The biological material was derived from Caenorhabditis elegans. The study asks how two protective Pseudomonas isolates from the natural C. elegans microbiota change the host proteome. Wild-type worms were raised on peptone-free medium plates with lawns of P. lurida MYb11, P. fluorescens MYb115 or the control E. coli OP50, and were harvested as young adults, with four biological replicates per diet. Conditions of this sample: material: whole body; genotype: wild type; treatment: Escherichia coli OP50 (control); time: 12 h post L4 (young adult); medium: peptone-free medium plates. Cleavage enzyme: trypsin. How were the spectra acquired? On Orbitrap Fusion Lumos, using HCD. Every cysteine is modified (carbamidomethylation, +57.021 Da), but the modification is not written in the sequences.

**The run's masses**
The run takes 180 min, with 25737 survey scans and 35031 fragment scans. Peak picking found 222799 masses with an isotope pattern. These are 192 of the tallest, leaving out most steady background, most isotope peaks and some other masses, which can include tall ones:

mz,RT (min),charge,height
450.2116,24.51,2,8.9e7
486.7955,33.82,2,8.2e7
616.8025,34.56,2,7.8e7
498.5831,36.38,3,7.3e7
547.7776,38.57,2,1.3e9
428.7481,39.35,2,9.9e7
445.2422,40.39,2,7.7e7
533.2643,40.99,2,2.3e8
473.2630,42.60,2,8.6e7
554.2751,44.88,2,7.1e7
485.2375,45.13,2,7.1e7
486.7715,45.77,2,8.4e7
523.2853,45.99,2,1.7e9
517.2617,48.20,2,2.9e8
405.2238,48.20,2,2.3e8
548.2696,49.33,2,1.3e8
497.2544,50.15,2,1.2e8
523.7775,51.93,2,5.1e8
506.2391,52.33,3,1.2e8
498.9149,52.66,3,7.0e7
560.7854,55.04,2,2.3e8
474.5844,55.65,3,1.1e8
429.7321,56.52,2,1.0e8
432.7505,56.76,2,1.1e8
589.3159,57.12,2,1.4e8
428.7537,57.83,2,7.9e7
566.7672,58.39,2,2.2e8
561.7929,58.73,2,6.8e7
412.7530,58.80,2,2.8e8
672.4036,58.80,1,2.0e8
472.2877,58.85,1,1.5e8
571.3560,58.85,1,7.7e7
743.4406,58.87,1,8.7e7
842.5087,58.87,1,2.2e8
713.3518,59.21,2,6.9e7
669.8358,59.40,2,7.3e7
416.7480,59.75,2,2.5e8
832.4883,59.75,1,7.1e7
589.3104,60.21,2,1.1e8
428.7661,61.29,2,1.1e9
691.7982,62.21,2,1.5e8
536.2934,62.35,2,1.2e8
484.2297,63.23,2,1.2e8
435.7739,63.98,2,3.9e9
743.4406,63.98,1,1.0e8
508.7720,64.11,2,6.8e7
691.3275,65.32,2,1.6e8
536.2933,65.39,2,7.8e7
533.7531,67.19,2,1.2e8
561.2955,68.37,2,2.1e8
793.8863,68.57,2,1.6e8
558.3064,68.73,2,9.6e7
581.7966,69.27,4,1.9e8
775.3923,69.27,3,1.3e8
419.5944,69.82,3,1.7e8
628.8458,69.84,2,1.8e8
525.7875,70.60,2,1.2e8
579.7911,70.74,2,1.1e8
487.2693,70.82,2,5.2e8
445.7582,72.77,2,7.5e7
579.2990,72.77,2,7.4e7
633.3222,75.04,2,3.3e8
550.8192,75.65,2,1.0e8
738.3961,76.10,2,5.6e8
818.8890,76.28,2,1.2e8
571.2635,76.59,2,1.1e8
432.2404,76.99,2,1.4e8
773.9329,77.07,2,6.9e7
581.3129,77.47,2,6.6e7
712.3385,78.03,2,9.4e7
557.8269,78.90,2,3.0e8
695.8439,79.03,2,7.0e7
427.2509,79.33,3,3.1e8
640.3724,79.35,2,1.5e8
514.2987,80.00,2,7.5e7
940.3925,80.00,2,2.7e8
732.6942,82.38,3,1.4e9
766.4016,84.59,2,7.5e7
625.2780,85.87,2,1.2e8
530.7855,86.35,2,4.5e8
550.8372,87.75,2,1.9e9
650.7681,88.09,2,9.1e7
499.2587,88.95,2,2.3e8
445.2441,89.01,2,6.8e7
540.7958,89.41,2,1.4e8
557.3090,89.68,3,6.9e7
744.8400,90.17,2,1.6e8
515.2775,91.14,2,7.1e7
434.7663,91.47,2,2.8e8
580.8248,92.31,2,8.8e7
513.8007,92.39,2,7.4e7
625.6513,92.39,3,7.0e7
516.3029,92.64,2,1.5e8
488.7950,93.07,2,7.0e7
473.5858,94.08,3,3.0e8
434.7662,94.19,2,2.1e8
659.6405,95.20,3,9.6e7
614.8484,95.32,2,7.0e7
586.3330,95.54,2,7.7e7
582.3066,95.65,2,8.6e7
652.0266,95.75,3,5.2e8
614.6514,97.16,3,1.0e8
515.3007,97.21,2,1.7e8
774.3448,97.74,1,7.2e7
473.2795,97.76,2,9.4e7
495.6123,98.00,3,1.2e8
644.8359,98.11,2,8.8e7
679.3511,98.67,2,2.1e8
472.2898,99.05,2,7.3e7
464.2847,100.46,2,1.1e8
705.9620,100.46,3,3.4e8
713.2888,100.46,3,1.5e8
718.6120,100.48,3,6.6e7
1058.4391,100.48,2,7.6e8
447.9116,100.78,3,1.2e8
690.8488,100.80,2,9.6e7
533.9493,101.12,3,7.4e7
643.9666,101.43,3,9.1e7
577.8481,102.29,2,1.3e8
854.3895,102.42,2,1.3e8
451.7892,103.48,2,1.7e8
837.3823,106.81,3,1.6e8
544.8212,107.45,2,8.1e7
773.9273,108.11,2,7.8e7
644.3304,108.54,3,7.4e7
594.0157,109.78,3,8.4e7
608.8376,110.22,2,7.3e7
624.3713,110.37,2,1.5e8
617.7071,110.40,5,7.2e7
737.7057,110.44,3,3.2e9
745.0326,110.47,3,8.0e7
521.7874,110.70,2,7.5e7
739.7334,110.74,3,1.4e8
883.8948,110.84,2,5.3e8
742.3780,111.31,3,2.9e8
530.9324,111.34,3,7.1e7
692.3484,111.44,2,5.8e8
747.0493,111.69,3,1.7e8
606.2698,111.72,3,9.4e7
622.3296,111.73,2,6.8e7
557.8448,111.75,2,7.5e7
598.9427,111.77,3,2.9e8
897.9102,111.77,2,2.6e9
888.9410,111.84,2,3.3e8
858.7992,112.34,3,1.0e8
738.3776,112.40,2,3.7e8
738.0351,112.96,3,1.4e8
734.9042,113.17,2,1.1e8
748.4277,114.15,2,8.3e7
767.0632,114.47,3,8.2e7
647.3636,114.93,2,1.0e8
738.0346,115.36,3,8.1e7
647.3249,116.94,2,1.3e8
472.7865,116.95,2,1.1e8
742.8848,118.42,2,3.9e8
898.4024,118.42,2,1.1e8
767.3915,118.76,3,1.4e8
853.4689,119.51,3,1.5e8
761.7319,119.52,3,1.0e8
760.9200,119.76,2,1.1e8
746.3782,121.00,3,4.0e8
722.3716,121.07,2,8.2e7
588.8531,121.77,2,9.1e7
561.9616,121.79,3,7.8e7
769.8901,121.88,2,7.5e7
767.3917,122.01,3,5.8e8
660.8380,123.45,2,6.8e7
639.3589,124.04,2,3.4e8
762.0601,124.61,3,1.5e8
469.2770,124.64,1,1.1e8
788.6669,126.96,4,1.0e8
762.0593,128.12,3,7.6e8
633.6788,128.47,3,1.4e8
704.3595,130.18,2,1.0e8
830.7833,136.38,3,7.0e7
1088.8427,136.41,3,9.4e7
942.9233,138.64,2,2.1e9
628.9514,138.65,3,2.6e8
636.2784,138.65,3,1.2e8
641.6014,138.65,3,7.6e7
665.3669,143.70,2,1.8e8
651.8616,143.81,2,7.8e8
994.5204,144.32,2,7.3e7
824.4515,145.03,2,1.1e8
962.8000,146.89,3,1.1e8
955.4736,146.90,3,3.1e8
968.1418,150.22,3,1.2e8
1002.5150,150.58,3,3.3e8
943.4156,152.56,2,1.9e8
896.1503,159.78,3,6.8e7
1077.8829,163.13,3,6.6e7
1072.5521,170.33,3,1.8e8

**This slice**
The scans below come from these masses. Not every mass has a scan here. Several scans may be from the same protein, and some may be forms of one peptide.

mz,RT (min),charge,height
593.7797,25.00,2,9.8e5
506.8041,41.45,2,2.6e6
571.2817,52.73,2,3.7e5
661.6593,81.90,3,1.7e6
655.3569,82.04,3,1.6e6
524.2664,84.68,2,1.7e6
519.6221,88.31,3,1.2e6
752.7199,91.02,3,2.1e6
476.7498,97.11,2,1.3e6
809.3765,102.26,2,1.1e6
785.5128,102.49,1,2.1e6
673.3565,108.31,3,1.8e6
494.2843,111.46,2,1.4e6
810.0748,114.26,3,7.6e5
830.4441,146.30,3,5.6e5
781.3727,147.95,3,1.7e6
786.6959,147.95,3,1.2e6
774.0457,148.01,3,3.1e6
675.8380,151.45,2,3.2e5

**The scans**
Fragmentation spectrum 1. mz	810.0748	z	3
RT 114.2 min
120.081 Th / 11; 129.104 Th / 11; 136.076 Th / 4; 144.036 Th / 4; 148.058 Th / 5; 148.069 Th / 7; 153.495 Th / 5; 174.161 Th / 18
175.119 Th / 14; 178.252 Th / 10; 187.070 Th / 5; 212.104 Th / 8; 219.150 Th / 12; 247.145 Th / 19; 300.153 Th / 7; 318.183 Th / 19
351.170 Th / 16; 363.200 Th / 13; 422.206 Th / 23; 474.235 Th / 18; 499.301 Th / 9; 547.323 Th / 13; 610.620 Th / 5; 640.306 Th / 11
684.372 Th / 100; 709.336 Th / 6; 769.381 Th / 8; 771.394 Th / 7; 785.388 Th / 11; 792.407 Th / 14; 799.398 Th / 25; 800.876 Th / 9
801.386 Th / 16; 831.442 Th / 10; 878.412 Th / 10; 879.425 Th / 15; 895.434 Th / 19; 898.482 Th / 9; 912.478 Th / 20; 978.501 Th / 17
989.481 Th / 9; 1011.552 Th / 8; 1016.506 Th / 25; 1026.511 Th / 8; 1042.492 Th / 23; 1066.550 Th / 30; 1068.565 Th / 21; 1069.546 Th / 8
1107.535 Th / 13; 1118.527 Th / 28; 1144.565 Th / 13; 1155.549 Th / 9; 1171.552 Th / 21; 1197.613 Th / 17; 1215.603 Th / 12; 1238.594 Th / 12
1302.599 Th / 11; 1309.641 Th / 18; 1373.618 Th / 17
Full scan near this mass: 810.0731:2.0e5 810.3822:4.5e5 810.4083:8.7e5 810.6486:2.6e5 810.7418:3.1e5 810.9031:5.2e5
Peak labels:
175.12: y1
474.24: y4
684.37: y6
799.40: y7
912.48: y8
1011.55: y9
1068.57: y10
1197.61: y11
785.39: b8
989.48: b10
1118.53: b11
709.34: b14++
1026.51: b20++
120.08: b2-H2O++
640.31: b7-NH3
Shortlist:
#1 KQTGGQGQFGEIEGVIDPLPSDR (99%)
Protein: Elongation factor G, mitochondrial (gfm-1, Q9XV52)
Likely co-fragmented peptide: VFAM[Oxidation]EFSNMALTSR/2 at m/z 810.38, with b2 247.15, b3 318.18, y3 363.20, y5 547.32, y7 792.41, y10 1155.55, y12 1373.62

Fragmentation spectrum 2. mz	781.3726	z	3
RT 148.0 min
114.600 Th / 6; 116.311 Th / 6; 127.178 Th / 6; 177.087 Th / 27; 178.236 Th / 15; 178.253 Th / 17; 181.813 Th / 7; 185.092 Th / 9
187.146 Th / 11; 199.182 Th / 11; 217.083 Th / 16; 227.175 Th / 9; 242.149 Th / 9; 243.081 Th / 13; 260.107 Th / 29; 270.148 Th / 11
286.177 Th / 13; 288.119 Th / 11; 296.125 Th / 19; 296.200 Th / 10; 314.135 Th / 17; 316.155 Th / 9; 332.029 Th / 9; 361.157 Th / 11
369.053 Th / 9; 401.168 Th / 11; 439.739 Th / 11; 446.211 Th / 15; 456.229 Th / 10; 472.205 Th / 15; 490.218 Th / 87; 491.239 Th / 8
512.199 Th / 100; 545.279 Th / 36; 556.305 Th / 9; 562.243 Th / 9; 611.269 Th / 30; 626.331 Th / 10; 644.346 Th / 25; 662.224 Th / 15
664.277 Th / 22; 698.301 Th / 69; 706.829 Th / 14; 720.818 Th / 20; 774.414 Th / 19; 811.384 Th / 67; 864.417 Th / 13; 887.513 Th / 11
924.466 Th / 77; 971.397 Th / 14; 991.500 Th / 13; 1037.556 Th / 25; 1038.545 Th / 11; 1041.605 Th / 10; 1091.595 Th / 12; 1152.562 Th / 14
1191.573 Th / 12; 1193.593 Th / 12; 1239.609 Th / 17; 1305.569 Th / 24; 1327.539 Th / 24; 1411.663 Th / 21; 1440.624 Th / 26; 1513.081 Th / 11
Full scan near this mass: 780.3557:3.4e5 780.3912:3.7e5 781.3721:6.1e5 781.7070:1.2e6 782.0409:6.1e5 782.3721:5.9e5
Peak labels:
177.09: y2
512.20: y5
611.27: y6
698.30: y7
811.38: y8
924.47: y9
1037.56: y10
1239.61: y12
1411.66: y14
260.11: b2
361.16: b3
545.28: b5
644.35: b6
1305.57: b13
456.23: b4-H2O
626.33: b6-H2O
185.09: internal-PS
199.18: internal-II-CO
217.08: internal-TD
227.18: internal-II
286.18: internal-TLA
288.12: internal-TDA
446.21: internal-CTLA
Shortlist:
#1 VCTLAVTDAGDSDIILSVPSESA and a sodium ion in place of a proton (+21.982 Da), position not fixed by the fragments (90%)
Protein: Large ribosomal subunit protein eL30 (rpl-30, Q9XWS4)

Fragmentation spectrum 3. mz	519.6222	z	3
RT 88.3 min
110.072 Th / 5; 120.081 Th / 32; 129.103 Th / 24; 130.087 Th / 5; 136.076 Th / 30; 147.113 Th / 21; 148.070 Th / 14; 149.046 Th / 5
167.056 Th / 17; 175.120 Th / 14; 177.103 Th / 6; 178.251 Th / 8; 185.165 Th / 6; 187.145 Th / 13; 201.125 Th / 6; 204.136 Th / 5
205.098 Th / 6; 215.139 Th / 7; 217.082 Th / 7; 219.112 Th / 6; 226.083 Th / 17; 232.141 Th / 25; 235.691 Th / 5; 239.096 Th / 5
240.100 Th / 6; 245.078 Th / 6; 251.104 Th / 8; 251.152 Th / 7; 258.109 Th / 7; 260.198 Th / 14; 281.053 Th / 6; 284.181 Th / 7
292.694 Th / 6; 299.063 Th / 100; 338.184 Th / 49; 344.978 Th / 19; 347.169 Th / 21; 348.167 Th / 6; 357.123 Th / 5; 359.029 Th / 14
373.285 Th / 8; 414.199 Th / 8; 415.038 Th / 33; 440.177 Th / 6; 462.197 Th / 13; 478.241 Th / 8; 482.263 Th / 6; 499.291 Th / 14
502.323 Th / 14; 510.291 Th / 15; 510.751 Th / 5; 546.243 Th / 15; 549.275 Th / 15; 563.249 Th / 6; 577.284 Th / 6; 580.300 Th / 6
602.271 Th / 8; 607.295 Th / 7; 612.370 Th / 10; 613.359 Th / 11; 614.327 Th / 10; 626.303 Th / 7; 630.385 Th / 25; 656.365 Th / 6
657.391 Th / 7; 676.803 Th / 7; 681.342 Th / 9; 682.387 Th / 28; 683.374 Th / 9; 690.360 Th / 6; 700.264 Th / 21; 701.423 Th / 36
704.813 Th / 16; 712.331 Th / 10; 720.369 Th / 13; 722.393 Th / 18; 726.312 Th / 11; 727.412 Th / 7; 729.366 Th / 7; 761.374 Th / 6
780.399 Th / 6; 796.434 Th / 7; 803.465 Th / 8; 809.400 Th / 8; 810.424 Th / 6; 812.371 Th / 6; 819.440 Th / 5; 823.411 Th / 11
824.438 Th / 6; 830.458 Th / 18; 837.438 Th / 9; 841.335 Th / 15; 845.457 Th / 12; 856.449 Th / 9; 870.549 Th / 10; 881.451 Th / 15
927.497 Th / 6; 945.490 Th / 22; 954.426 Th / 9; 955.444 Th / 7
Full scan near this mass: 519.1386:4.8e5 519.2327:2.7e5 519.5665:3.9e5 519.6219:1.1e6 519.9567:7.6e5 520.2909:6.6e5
Peak labels:
147.11: y1
260.20: y2
373.29: y3
187.15: y3++
502.32: y4
630.39: y5
701.42: y6
830.46: y7
945.49: y8
722.39: y12++
499.29: b4
612.37: b5
727.41: b6
856.45: b7
927.50: b8
129.10: y1-H2O
130.09: y1-NH3
613.36: y5-NH3
482.26: b4-NH3
Shortlist:
#1 IKEQIDEAQELLK (99%)
Protein: WD_REPEATS_REGION domain-containing protein (CELE_F46C5.9, G5EFD7)

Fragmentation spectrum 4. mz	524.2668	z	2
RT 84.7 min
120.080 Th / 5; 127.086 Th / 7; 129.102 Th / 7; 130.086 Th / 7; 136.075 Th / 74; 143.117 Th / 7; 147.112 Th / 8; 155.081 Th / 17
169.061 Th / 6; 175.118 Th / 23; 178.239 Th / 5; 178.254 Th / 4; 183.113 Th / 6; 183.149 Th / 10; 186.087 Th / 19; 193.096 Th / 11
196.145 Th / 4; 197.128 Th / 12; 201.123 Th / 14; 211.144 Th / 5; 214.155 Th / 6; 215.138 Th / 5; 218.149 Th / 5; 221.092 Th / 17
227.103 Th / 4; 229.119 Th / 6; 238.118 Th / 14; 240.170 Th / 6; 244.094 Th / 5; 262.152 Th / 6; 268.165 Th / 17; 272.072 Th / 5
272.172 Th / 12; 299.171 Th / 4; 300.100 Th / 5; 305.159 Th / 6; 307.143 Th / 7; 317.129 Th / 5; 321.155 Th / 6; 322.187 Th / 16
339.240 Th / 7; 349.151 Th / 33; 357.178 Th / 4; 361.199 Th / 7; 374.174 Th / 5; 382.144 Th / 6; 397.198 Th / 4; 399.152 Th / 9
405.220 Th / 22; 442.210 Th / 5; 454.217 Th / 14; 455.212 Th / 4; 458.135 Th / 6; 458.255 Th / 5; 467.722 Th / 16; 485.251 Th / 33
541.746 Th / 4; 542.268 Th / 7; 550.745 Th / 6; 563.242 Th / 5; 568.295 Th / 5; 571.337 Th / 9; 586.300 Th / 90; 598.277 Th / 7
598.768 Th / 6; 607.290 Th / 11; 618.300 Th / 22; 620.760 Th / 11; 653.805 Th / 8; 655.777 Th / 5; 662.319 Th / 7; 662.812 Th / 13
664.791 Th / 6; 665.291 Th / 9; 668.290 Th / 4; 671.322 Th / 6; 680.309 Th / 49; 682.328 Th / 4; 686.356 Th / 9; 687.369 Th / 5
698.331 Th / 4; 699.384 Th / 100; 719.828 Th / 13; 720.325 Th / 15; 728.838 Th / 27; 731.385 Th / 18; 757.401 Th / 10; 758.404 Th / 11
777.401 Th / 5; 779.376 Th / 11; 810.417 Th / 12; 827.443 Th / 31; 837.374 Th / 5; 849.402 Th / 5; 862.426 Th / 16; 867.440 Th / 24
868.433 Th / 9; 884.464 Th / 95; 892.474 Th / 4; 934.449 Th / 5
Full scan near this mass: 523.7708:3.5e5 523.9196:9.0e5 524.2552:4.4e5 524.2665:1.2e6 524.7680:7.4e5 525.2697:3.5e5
Peak labels:
175.12: y1
322.19: y2
485.25: y3
586.30: y4
699.38: y5
827.44: y6
884.46: y7
221.09: b2
349.15: b3
305.16: y2-NH3
568.30: y4-H2O
810.42: y6-NH3
405.22: y6-H2O++
867.44: y7-NH3
193.10: a2
321.16: a3
186.09: internal-GQ
197.13: internal-LT-H2O
215.14: internal-LT
299.17: internal-GQL
120.08: immonium F
136.08: immonium Y
Shortlist:
#1 YGQLTYFR (99%)
Protein: Elongation factor G, mitochondrial (gfm-1, Q9XV52)

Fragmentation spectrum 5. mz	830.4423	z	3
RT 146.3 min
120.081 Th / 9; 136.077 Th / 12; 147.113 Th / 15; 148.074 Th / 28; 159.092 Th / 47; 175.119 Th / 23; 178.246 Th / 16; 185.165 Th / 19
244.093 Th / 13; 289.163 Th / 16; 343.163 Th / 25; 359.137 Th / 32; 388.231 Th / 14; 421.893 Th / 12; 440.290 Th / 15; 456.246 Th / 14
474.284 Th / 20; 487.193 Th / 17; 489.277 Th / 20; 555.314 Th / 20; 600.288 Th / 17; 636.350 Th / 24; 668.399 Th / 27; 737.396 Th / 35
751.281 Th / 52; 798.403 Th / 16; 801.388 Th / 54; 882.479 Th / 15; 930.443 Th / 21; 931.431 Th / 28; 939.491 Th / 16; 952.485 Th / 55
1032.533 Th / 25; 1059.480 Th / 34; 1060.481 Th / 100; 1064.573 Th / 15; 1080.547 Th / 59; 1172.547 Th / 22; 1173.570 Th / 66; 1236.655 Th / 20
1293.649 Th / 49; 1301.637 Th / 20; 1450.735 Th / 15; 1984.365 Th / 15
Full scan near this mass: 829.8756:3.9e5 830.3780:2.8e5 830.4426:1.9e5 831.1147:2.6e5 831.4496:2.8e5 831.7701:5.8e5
Peak labels:
175.12: y1
289.16: y2
388.23: y3
489.28: y4
636.35: y5
737.40: y6
952.49: y8
1080.55: y9
1293.65: y12
456.25: b5
555.31: b6
668.40: b7
185.17: a2
244.09: internal-DGA
343.16: internal-DGAV
120.08: immonium F
Shortlist:
#1 VLDGAVLVLCGVGGVQSQTFTVNR (99%)
Protein: Elongation factor G, mitochondrial (gfm-1, Q9XV52)
Likely co-fragmented peptide: DGWQIEEPDDWLR/2 at m/z 829.88, with b3 359.14, y3 474.28, b4 487.19, y6 801.39, y8 1059.48

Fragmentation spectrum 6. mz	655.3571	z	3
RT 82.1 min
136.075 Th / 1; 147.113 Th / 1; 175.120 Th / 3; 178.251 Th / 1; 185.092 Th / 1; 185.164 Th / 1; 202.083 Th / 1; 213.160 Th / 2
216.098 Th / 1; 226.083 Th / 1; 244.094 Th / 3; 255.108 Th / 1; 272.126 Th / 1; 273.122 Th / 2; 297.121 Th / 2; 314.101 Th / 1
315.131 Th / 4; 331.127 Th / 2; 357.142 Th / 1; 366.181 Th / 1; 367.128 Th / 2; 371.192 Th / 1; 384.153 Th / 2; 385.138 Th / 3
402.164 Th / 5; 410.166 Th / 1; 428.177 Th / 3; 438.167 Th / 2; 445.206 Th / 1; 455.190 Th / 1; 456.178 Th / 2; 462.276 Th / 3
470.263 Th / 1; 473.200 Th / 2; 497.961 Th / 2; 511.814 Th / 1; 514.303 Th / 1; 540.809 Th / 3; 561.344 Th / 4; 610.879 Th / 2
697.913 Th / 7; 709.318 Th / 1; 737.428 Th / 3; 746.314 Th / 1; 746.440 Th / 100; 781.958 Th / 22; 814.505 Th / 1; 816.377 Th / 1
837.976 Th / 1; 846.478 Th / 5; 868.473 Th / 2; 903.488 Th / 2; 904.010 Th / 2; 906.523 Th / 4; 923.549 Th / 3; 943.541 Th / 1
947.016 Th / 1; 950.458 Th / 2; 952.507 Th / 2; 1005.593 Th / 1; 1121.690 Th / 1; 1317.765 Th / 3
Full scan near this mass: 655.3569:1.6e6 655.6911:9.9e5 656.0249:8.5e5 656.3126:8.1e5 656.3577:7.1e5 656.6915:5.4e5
Peak labels:
175.12: y1
514.30: y4
923.55: y8
462.28: y8++
511.81: y9++
1121.69: y10
561.34: y10++
610.88: y11++
697.91: y13++
746.44: y14++
781.96: y15++
846.48: y16++
947.02: y18++
273.12: b3
402.16: b4
473.20: b5
906.52: y8-NH3
1005.59: y9-NH3
737.43: y14-H2O++
255.11: b3-H2O
384.15: b4-H2O
385.14: b4-NH3
455.19: b5-H2O
456.18: b5-NH3
445.21: a5
185.09: internal-PS
202.08: internal-SN
216.10: internal-NE-CO
226.08: internal-NE-H2O
244.09: internal-NE
272.13: internal-PSS
297.12: internal-NEA-H2O
315.13: internal-NEA
331.13: internal-SNE
371.19: internal-PSSV
470.26: internal-PSSVV
Shortlist:
#1 ASNEAPSSVVVPGVRPIER (99%)
Protein: Elongation factor G, mitochondrial (gfm-1, Q9XV52)

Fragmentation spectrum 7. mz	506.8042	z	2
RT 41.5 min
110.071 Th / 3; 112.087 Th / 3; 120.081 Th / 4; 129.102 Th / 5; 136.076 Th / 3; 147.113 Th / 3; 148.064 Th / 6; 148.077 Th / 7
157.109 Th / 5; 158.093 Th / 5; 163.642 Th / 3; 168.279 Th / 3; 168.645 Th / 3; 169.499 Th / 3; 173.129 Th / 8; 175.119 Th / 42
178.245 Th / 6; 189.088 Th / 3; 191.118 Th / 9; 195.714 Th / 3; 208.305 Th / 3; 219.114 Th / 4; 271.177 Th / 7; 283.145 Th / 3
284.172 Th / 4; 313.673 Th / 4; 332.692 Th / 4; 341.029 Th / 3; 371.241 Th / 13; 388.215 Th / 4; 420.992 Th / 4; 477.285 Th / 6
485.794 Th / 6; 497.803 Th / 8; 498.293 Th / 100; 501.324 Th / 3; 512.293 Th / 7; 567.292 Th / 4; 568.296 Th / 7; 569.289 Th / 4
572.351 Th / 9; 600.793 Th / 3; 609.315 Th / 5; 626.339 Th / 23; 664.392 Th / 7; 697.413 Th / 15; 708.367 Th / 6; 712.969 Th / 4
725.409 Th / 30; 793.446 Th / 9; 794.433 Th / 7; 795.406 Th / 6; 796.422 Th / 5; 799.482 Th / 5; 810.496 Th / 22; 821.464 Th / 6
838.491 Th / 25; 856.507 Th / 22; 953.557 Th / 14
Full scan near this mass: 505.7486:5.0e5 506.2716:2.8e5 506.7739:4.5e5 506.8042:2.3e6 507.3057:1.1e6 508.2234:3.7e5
Peak labels:
175.12: y1
501.32: y4
856.51: y7
512.29: b4
626.34: b5
313.67: b5++
725.41: b6
838.49: b7
157.11: y1-H2O
158.09: y1-NH3
271.18: y2-NH3
609.32: b5-NH3
821.46: b7-NH3
697.41: a6
810.50: a7
497.80: p-H2O++
498.29: p-NH3++
112.09: immonium R-NH3
Shortlist:
#1 RQLNNVLR (65%)
#2 another sequence or form (35%)
Protein: Elongation factor G, mitochondrial (gfm-1, Q9XV52), if the peptide is right

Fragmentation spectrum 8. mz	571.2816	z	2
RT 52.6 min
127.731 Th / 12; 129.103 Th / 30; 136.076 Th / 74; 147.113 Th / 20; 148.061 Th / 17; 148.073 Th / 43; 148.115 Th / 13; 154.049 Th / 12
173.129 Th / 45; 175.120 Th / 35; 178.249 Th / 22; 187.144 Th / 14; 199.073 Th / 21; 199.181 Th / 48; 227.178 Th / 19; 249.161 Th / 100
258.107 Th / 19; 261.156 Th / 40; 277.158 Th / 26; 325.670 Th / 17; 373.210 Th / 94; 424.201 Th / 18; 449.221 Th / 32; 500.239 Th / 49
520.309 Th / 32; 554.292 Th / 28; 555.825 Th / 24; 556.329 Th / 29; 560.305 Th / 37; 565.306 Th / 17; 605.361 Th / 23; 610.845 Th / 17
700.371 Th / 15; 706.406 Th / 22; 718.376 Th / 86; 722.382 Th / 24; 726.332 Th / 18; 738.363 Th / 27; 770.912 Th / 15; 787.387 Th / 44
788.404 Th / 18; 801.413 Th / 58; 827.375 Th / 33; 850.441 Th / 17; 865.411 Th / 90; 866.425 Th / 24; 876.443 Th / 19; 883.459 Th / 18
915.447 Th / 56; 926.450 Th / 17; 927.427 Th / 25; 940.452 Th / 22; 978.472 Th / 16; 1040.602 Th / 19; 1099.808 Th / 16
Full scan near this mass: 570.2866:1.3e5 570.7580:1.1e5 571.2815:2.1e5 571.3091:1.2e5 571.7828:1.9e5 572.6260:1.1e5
Peak labels:
147.11: y1
261.16: y2
560.31: y5
718.38: y7
865.41: y8
277.16: b2
129.10: y1-H2O
700.37: y7-H2O
801.41: y8-CH4SO
424.20: y8-H2O++
249.16: a2
136.08: immonium Y
Shortlist:
#1 YLM[Oxidation]SAALDNK (99%)
Protein: WD_REPEATS_REGION domain-containing protein (CELE_F46C5.9, G5EFD7)

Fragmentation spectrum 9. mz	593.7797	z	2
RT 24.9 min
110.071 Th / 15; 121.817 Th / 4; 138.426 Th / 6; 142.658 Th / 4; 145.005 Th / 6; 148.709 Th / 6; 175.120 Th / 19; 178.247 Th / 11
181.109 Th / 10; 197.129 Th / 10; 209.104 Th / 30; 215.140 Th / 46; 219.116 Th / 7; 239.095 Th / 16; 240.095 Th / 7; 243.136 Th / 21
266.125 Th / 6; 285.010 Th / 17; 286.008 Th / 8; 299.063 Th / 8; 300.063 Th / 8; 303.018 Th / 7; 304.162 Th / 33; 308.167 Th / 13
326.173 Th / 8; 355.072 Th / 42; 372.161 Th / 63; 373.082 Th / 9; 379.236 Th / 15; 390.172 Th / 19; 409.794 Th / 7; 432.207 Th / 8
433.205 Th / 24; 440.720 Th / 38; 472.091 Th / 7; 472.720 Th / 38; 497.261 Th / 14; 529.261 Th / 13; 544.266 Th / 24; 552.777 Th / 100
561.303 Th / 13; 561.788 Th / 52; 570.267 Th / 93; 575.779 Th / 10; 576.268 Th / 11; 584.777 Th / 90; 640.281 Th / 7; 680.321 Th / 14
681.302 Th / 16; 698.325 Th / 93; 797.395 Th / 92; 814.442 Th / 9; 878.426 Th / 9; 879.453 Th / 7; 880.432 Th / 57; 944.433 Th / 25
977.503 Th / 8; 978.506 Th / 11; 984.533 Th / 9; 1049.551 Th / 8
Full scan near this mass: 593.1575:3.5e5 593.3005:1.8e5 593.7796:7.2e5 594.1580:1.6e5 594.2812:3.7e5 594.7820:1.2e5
Peak labels: nothing assigned
Shortlist: no confident match

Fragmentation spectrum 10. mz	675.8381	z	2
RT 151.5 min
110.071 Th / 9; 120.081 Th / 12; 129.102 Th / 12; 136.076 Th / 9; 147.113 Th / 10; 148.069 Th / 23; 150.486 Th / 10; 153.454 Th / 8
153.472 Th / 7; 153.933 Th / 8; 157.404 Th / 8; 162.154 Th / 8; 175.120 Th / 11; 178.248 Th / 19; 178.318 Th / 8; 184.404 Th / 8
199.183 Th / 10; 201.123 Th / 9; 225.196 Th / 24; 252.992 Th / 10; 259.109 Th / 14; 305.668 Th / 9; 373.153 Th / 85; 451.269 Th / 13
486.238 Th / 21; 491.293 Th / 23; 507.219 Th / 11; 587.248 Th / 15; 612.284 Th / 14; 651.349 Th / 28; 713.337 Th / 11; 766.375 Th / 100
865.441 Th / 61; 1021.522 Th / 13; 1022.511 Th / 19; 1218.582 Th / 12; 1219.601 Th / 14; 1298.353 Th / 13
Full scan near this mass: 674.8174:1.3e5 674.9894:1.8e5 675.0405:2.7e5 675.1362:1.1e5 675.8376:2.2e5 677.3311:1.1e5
Peak labels:
175.12: y1
451.27: y3
651.35: y5
766.38: y6
865.44: y7
259.11: b2
373.15: b3
486.24: b4
120.08: immonium F
136.08: immonium Y
Shortlist:
#1 [Gln->pyro-Glu]-QFNLVDAEYLR (99%)
Protein: 1,4-alpha-glucan branching enzyme (CELE_T04A8.7, Q22137)

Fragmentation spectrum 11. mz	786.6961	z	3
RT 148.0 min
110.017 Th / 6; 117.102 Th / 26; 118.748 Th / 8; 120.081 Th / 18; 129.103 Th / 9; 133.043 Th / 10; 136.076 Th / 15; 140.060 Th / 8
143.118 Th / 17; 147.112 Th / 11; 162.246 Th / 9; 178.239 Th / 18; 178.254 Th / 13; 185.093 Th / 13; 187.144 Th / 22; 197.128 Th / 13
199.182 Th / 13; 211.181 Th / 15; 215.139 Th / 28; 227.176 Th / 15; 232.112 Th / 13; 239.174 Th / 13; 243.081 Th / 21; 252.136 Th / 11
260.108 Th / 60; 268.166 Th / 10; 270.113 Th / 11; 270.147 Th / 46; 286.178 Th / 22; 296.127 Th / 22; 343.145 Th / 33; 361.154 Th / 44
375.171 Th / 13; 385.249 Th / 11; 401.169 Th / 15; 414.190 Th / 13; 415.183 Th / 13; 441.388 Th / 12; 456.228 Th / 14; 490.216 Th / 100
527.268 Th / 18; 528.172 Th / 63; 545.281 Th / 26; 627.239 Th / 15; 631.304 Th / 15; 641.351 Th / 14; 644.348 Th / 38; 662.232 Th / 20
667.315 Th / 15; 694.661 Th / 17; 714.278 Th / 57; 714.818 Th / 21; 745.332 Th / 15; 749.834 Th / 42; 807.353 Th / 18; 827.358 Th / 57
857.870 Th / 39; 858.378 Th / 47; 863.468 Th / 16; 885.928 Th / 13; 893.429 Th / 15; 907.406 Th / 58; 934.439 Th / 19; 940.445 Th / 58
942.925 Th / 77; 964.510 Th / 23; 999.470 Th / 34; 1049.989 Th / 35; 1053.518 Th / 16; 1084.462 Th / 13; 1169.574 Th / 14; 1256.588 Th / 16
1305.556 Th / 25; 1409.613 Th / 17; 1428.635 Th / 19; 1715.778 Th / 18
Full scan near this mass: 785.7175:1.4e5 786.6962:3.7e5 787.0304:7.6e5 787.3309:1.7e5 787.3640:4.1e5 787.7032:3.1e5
Peak labels:
528.17: y5
627.24: y6
714.28: y7
827.36: y8
940.45: y9
1053.52: y10
260.11: b2
361.15: b3
545.28: b5
644.35: b6
1305.56: b13
1409.61: y14-H2O
343.15: b3-H2O
456.23: b4-H2O
527.27: b5-H2O
232.11: a2
268.17: internal-TLA-H2O
286.18: internal-TLA
375.17: internal-CTL
385.25: internal-TLAV
133.04: immonium C(cam)
Shortlist:
#1 VCTLAVTDAGDSDIILSVPSESA with a potassium ion in place of a proton (+37.956 Da); the site is not settled (40%)
#2 another sequence or form (60%)
Protein: Large ribosomal subunit protein eL30 (rpl-30, Q9XWS4), if the peptide is right

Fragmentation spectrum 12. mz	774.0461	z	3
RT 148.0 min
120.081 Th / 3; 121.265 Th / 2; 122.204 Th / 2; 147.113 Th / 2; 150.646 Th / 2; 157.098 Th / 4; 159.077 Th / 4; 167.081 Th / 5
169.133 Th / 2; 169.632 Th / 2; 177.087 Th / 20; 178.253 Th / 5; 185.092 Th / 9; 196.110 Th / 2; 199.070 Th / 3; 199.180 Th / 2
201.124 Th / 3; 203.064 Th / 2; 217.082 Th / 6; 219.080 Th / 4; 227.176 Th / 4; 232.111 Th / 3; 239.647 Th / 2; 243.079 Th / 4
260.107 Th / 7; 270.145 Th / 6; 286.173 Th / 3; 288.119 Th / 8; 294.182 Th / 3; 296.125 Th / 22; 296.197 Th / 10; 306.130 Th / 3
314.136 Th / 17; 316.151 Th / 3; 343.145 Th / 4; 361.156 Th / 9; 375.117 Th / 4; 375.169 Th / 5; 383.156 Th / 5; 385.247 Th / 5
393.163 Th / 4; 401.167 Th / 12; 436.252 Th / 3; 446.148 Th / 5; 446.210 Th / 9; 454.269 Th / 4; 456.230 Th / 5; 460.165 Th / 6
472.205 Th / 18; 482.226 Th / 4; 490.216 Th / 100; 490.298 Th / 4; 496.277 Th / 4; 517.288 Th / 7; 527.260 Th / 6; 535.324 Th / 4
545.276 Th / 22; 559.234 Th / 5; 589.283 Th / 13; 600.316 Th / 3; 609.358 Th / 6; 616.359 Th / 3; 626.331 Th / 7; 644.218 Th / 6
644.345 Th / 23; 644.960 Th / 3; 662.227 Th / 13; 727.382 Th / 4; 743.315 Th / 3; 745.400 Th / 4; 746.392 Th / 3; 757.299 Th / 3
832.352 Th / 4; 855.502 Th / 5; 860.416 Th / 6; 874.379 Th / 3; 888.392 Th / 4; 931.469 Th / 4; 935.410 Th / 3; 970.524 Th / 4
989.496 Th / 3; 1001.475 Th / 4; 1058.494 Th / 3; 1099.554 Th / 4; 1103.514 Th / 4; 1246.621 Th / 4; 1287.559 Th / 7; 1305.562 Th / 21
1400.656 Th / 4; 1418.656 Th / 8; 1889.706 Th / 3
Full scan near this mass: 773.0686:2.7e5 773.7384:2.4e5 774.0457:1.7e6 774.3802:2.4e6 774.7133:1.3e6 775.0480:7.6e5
Relative to scan 2, this peptide measures about 21.98 Da lighter. The peaks in common include that scan's b2, b3, b5, b6, b13 and y2. Shifted by that mass: that scan's y5 to 490.22, y6 to 589.28.
Peak labels:
177.09: y2
306.13: y3
393.16: y4
490.22: y5
589.28: y6
260.11: b2
361.16: b3
545.28: b5
644.35: b6
745.40: b7
860.42: b8
931.47: b9
1103.51: b11
1305.56: b13
1418.66: b14
159.08: y2-H2O
288.12: y3-H2O
472.21: y5-H2O
343.15: b3-H2O
456.23: b4-H2O
527.26: b5-H2O
626.33: b6-H2O
727.38: b7-H2O
1287.56: b13-H2O
1400.66: b14-H2O
232.11: a2
157.10: internal-PS-CO
167.08: internal-PS-H2O
185.09: internal-PS
199.07: internal-TD-H2O
199.18: internal-II-CO
201.12: internal-VT
217.08: internal-TD
227.18: internal-II
296.13: internal-PSE-H2O
314.14: internal-PSE
316.15: internal-VTD
375.12: internal-GDSD
375.17: internal-CTL
385.25: internal-TLAV
401.17: internal-PSES
446.21: internal-CTLA
Shortlist:
#1 VCTLAVTDAGDSDIILSVPSESA (99%)
Protein: Large ribosomal subunit protein eL30 (rpl-30, Q9XWS4)

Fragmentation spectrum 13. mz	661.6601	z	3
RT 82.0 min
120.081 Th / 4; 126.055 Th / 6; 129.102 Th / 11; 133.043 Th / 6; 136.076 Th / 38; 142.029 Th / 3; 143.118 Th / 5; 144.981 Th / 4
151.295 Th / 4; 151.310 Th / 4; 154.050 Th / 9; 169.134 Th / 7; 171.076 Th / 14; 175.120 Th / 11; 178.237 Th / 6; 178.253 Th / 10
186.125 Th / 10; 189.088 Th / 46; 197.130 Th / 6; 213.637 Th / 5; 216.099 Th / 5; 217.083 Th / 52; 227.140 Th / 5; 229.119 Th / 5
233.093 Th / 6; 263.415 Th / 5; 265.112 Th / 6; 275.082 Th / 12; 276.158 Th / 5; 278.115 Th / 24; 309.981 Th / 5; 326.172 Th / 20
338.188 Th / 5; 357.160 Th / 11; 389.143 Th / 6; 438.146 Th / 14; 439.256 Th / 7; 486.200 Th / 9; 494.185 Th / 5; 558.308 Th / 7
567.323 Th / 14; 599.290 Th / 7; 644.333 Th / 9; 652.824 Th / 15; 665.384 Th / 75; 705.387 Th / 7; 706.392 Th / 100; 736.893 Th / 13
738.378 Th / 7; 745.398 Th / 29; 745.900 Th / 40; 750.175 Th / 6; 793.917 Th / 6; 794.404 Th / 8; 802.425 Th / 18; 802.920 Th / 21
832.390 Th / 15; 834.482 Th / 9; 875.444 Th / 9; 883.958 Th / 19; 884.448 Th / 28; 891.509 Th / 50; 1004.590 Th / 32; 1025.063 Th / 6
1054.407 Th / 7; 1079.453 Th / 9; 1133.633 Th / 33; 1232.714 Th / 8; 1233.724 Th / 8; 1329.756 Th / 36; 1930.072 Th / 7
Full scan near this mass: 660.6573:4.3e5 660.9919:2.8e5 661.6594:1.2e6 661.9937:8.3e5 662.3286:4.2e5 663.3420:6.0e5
Peak labels:
175.12: y1
338.19: y2
706.39: y6
834.48: y7
891.51: y8
1004.59: y9
1133.63: y10
567.32: y10++
1232.71: y11
1329.76: y12
665.38: y12++
745.40: y13++
802.43: y14++
883.96: y15++
217.08: b2
494.19: b4
558.31: y10-H2O++
736.89: y13-NH3++
793.92: y14-NH3++
875.44: y15-NH3++
189.09: a2
169.13: internal-PV-CO
186.13: internal-GK
197.13: internal-PV
229.12: internal-VE
275.08: internal-NC
278.12: internal-YN
326.17: internal-PVE
357.16: internal-CPV
438.15: internal-YNC
439.26: internal-PVEL
133.04: immonium C(cam)
136.08: immonium Y
745.90: y13++ isotope
802.92: y14++ isotope
1233.72: y11 isotope
Shortlist:
#1 SEYNCPVELGKPTVAYR (99%)
Protein: Elongation factor G, mitochondrial (gfm-1, Q9XV52)

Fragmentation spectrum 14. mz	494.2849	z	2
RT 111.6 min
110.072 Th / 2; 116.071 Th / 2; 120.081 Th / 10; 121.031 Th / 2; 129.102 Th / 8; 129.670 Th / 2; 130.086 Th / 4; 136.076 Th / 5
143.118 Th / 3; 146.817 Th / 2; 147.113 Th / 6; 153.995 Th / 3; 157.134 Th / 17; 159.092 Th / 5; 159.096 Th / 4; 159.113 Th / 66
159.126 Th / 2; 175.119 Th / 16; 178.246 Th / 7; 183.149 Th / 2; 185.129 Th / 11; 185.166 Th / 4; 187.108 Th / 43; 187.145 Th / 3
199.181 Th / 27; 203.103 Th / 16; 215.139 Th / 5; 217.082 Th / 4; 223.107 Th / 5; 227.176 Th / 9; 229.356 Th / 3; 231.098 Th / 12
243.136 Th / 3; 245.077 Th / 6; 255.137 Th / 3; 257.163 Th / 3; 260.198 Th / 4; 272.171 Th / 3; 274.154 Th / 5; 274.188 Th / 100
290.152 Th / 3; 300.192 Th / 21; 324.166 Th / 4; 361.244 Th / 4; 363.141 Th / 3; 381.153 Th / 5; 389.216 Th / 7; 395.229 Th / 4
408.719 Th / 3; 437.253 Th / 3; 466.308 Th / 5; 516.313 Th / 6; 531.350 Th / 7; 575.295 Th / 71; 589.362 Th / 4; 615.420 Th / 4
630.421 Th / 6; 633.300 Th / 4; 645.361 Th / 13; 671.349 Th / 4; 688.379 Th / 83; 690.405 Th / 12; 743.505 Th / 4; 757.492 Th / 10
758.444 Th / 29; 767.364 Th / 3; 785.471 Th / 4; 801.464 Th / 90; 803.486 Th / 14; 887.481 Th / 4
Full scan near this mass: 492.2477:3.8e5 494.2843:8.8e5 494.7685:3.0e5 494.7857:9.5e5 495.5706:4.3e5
Peak labels:
175.12: y1
274.19: y2
389.22: y3
575.30: y4
688.38: y5
801.46: y6
187.11: b2
300.19: b3
257.16: y2-NH3
671.35: y5-NH3
159.11: a2
199.18: internal-IL-CO
227.18: internal-IL
159.09: immonium W
Shortlist:
#1 SVILWDVR (99%)
Protein: WD_REPEATS_REGION domain-containing protein (CELE_F46C5.9, G5EFD7)

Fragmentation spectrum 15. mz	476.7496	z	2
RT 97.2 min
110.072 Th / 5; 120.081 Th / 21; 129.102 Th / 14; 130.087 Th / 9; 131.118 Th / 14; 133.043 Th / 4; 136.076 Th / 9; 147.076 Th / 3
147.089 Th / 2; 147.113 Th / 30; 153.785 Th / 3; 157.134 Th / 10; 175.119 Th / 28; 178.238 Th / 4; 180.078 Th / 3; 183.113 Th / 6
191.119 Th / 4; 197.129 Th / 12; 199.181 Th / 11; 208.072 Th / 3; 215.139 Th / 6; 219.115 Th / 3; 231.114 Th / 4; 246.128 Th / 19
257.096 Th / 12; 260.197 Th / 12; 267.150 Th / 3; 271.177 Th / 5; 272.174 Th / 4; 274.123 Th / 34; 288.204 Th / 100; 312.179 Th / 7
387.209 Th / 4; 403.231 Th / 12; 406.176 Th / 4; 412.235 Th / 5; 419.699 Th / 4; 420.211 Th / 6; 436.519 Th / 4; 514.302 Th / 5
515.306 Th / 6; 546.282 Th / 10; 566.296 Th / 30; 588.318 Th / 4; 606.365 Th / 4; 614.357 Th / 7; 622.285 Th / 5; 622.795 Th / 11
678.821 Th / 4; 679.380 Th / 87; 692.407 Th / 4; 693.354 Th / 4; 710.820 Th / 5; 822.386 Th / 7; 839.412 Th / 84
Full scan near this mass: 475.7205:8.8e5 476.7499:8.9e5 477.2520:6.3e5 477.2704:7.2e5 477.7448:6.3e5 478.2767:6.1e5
Peak labels:
175.12: y1
288.20: y2
403.23: y3
566.30: y4
679.38: y5
839.41: y6
420.21: y6++
274.12: b2
387.21: b3
271.18: y2-NH3
822.39: y6-NH3
246.13: a2
133.04: immonium C(cam)
136.08: immonium Y
Shortlist:
#1 ICLYDLR (99%)
Protein: WD_REPEATS_REGION domain-containing protein (CELE_F46C5.9, G5EFD7)

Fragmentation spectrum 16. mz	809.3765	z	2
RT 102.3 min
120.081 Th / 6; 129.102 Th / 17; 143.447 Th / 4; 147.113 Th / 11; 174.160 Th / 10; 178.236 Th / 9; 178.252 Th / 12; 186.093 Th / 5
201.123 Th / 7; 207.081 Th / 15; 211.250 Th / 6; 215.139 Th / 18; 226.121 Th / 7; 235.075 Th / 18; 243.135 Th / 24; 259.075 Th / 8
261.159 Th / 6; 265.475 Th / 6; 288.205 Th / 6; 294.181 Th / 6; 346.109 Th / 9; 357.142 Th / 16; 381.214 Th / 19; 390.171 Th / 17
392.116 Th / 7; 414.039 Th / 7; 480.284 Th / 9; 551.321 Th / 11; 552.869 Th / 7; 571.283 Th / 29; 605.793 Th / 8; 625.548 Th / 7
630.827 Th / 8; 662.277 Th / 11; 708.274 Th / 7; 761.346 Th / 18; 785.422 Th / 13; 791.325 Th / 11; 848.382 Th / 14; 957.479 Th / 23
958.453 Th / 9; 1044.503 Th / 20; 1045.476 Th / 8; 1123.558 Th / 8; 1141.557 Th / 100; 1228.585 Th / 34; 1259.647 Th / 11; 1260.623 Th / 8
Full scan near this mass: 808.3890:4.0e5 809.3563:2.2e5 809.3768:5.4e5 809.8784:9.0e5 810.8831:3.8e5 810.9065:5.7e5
Peak labels:
147.11: y1
294.18: y2
381.21: y3
480.28: y4
551.32: y5
785.42: y7
957.48: y9
1044.50: y10
1141.56: y11
571.28: y11++
1228.59: y12
243.14: b2
390.17: b3
129.10: y1-H2O
605.79: y12-H2O++
215.14: a2
207.08: internal-M[Oxidation]S-CO
235.08: internal-M[Oxidation]S
357.14: internal-PSGD
120.08: immonium F
Shortlist:
#1 LEM[Oxidation]SPSGDSFAVSFK (99%)
Protein: WD_REPEATS_REGION domain-containing protein (CELE_F46C5.9, G5EFD7)

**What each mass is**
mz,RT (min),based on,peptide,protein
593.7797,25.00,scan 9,unknown,-
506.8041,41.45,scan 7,RQLNNVLR (uncertain),"gfm-1, if the peptide is right"
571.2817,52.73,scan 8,YLM[Oxidation]SAALDNK,WD_REPEATS_REGION domain-containing protein (G5EFD7)
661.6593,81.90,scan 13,SEYNCPVELGKPTVAYR,gfm-1
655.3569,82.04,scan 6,ASNEAPSSVVVPGVRPIER,gfm-1
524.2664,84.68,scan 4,YGQLTYFR,gfm-1
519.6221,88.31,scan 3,IKEQIDEAQELLK,WD_REPEATS_REGION domain-containing protein (G5EFD7)
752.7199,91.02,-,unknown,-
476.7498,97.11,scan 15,ICLYDLR,WD_REPEATS_REGION domain-containing protein (G5EFD7)
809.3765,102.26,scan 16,LEM[Oxidation]SPSGDSFAVSFK,WD_REPEATS_REGION domain-containing protein (G5EFD7)
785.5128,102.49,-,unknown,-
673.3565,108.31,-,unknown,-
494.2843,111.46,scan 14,SVILWDVR,WD_REPEATS_REGION domain-containing protein (G5EFD7)
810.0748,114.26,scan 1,KQTGGQGQFGEIEGVIDPLPSDR,gfm-1
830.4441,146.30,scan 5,VLDGAVLVLCGVGGVQSQTFTVNR,gfm-1
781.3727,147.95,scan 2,"VCTLAVTDAGDSDIILSVPSESA and a sodium ion in place of a proton (+21.982 Da), position not fixed by the fragments",rpl-30
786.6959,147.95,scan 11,"VCTLAVTDAGDSDIILSVPSESA and a potassium ion in place of a proton (+37.956 Da), position not fixed by the fragments (only a guess)","rpl-30, if the peptide is right"
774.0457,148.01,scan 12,VCTLAVTDAGDSDIILSVPSESA,rpl-30
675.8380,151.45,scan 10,[Gln->pyro-Glu]-QFNLVDAEYLR,"1,4-alpha-glucan branching enzyme (Q22137)"

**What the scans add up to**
- Scans 1, 4, 5, 6 and 13: 5 peptides of Elongation factor G, mitochondrial (gfm-1, Q9XV52). These scans cover residues 25-43, 135-158, 362-369, 507-523 and 538-560 of its 750 residues. Scan 7 may belong here too.
- Scans 3, 8, 14, 15 and 16: 5 peptides of WD_REPEATS_REGION domain-containing protein (CELE_F46C5.9, G5EFD7). These scans cover residues 114-121, 206-222, 343-357 and 435-447 of its 451 residues.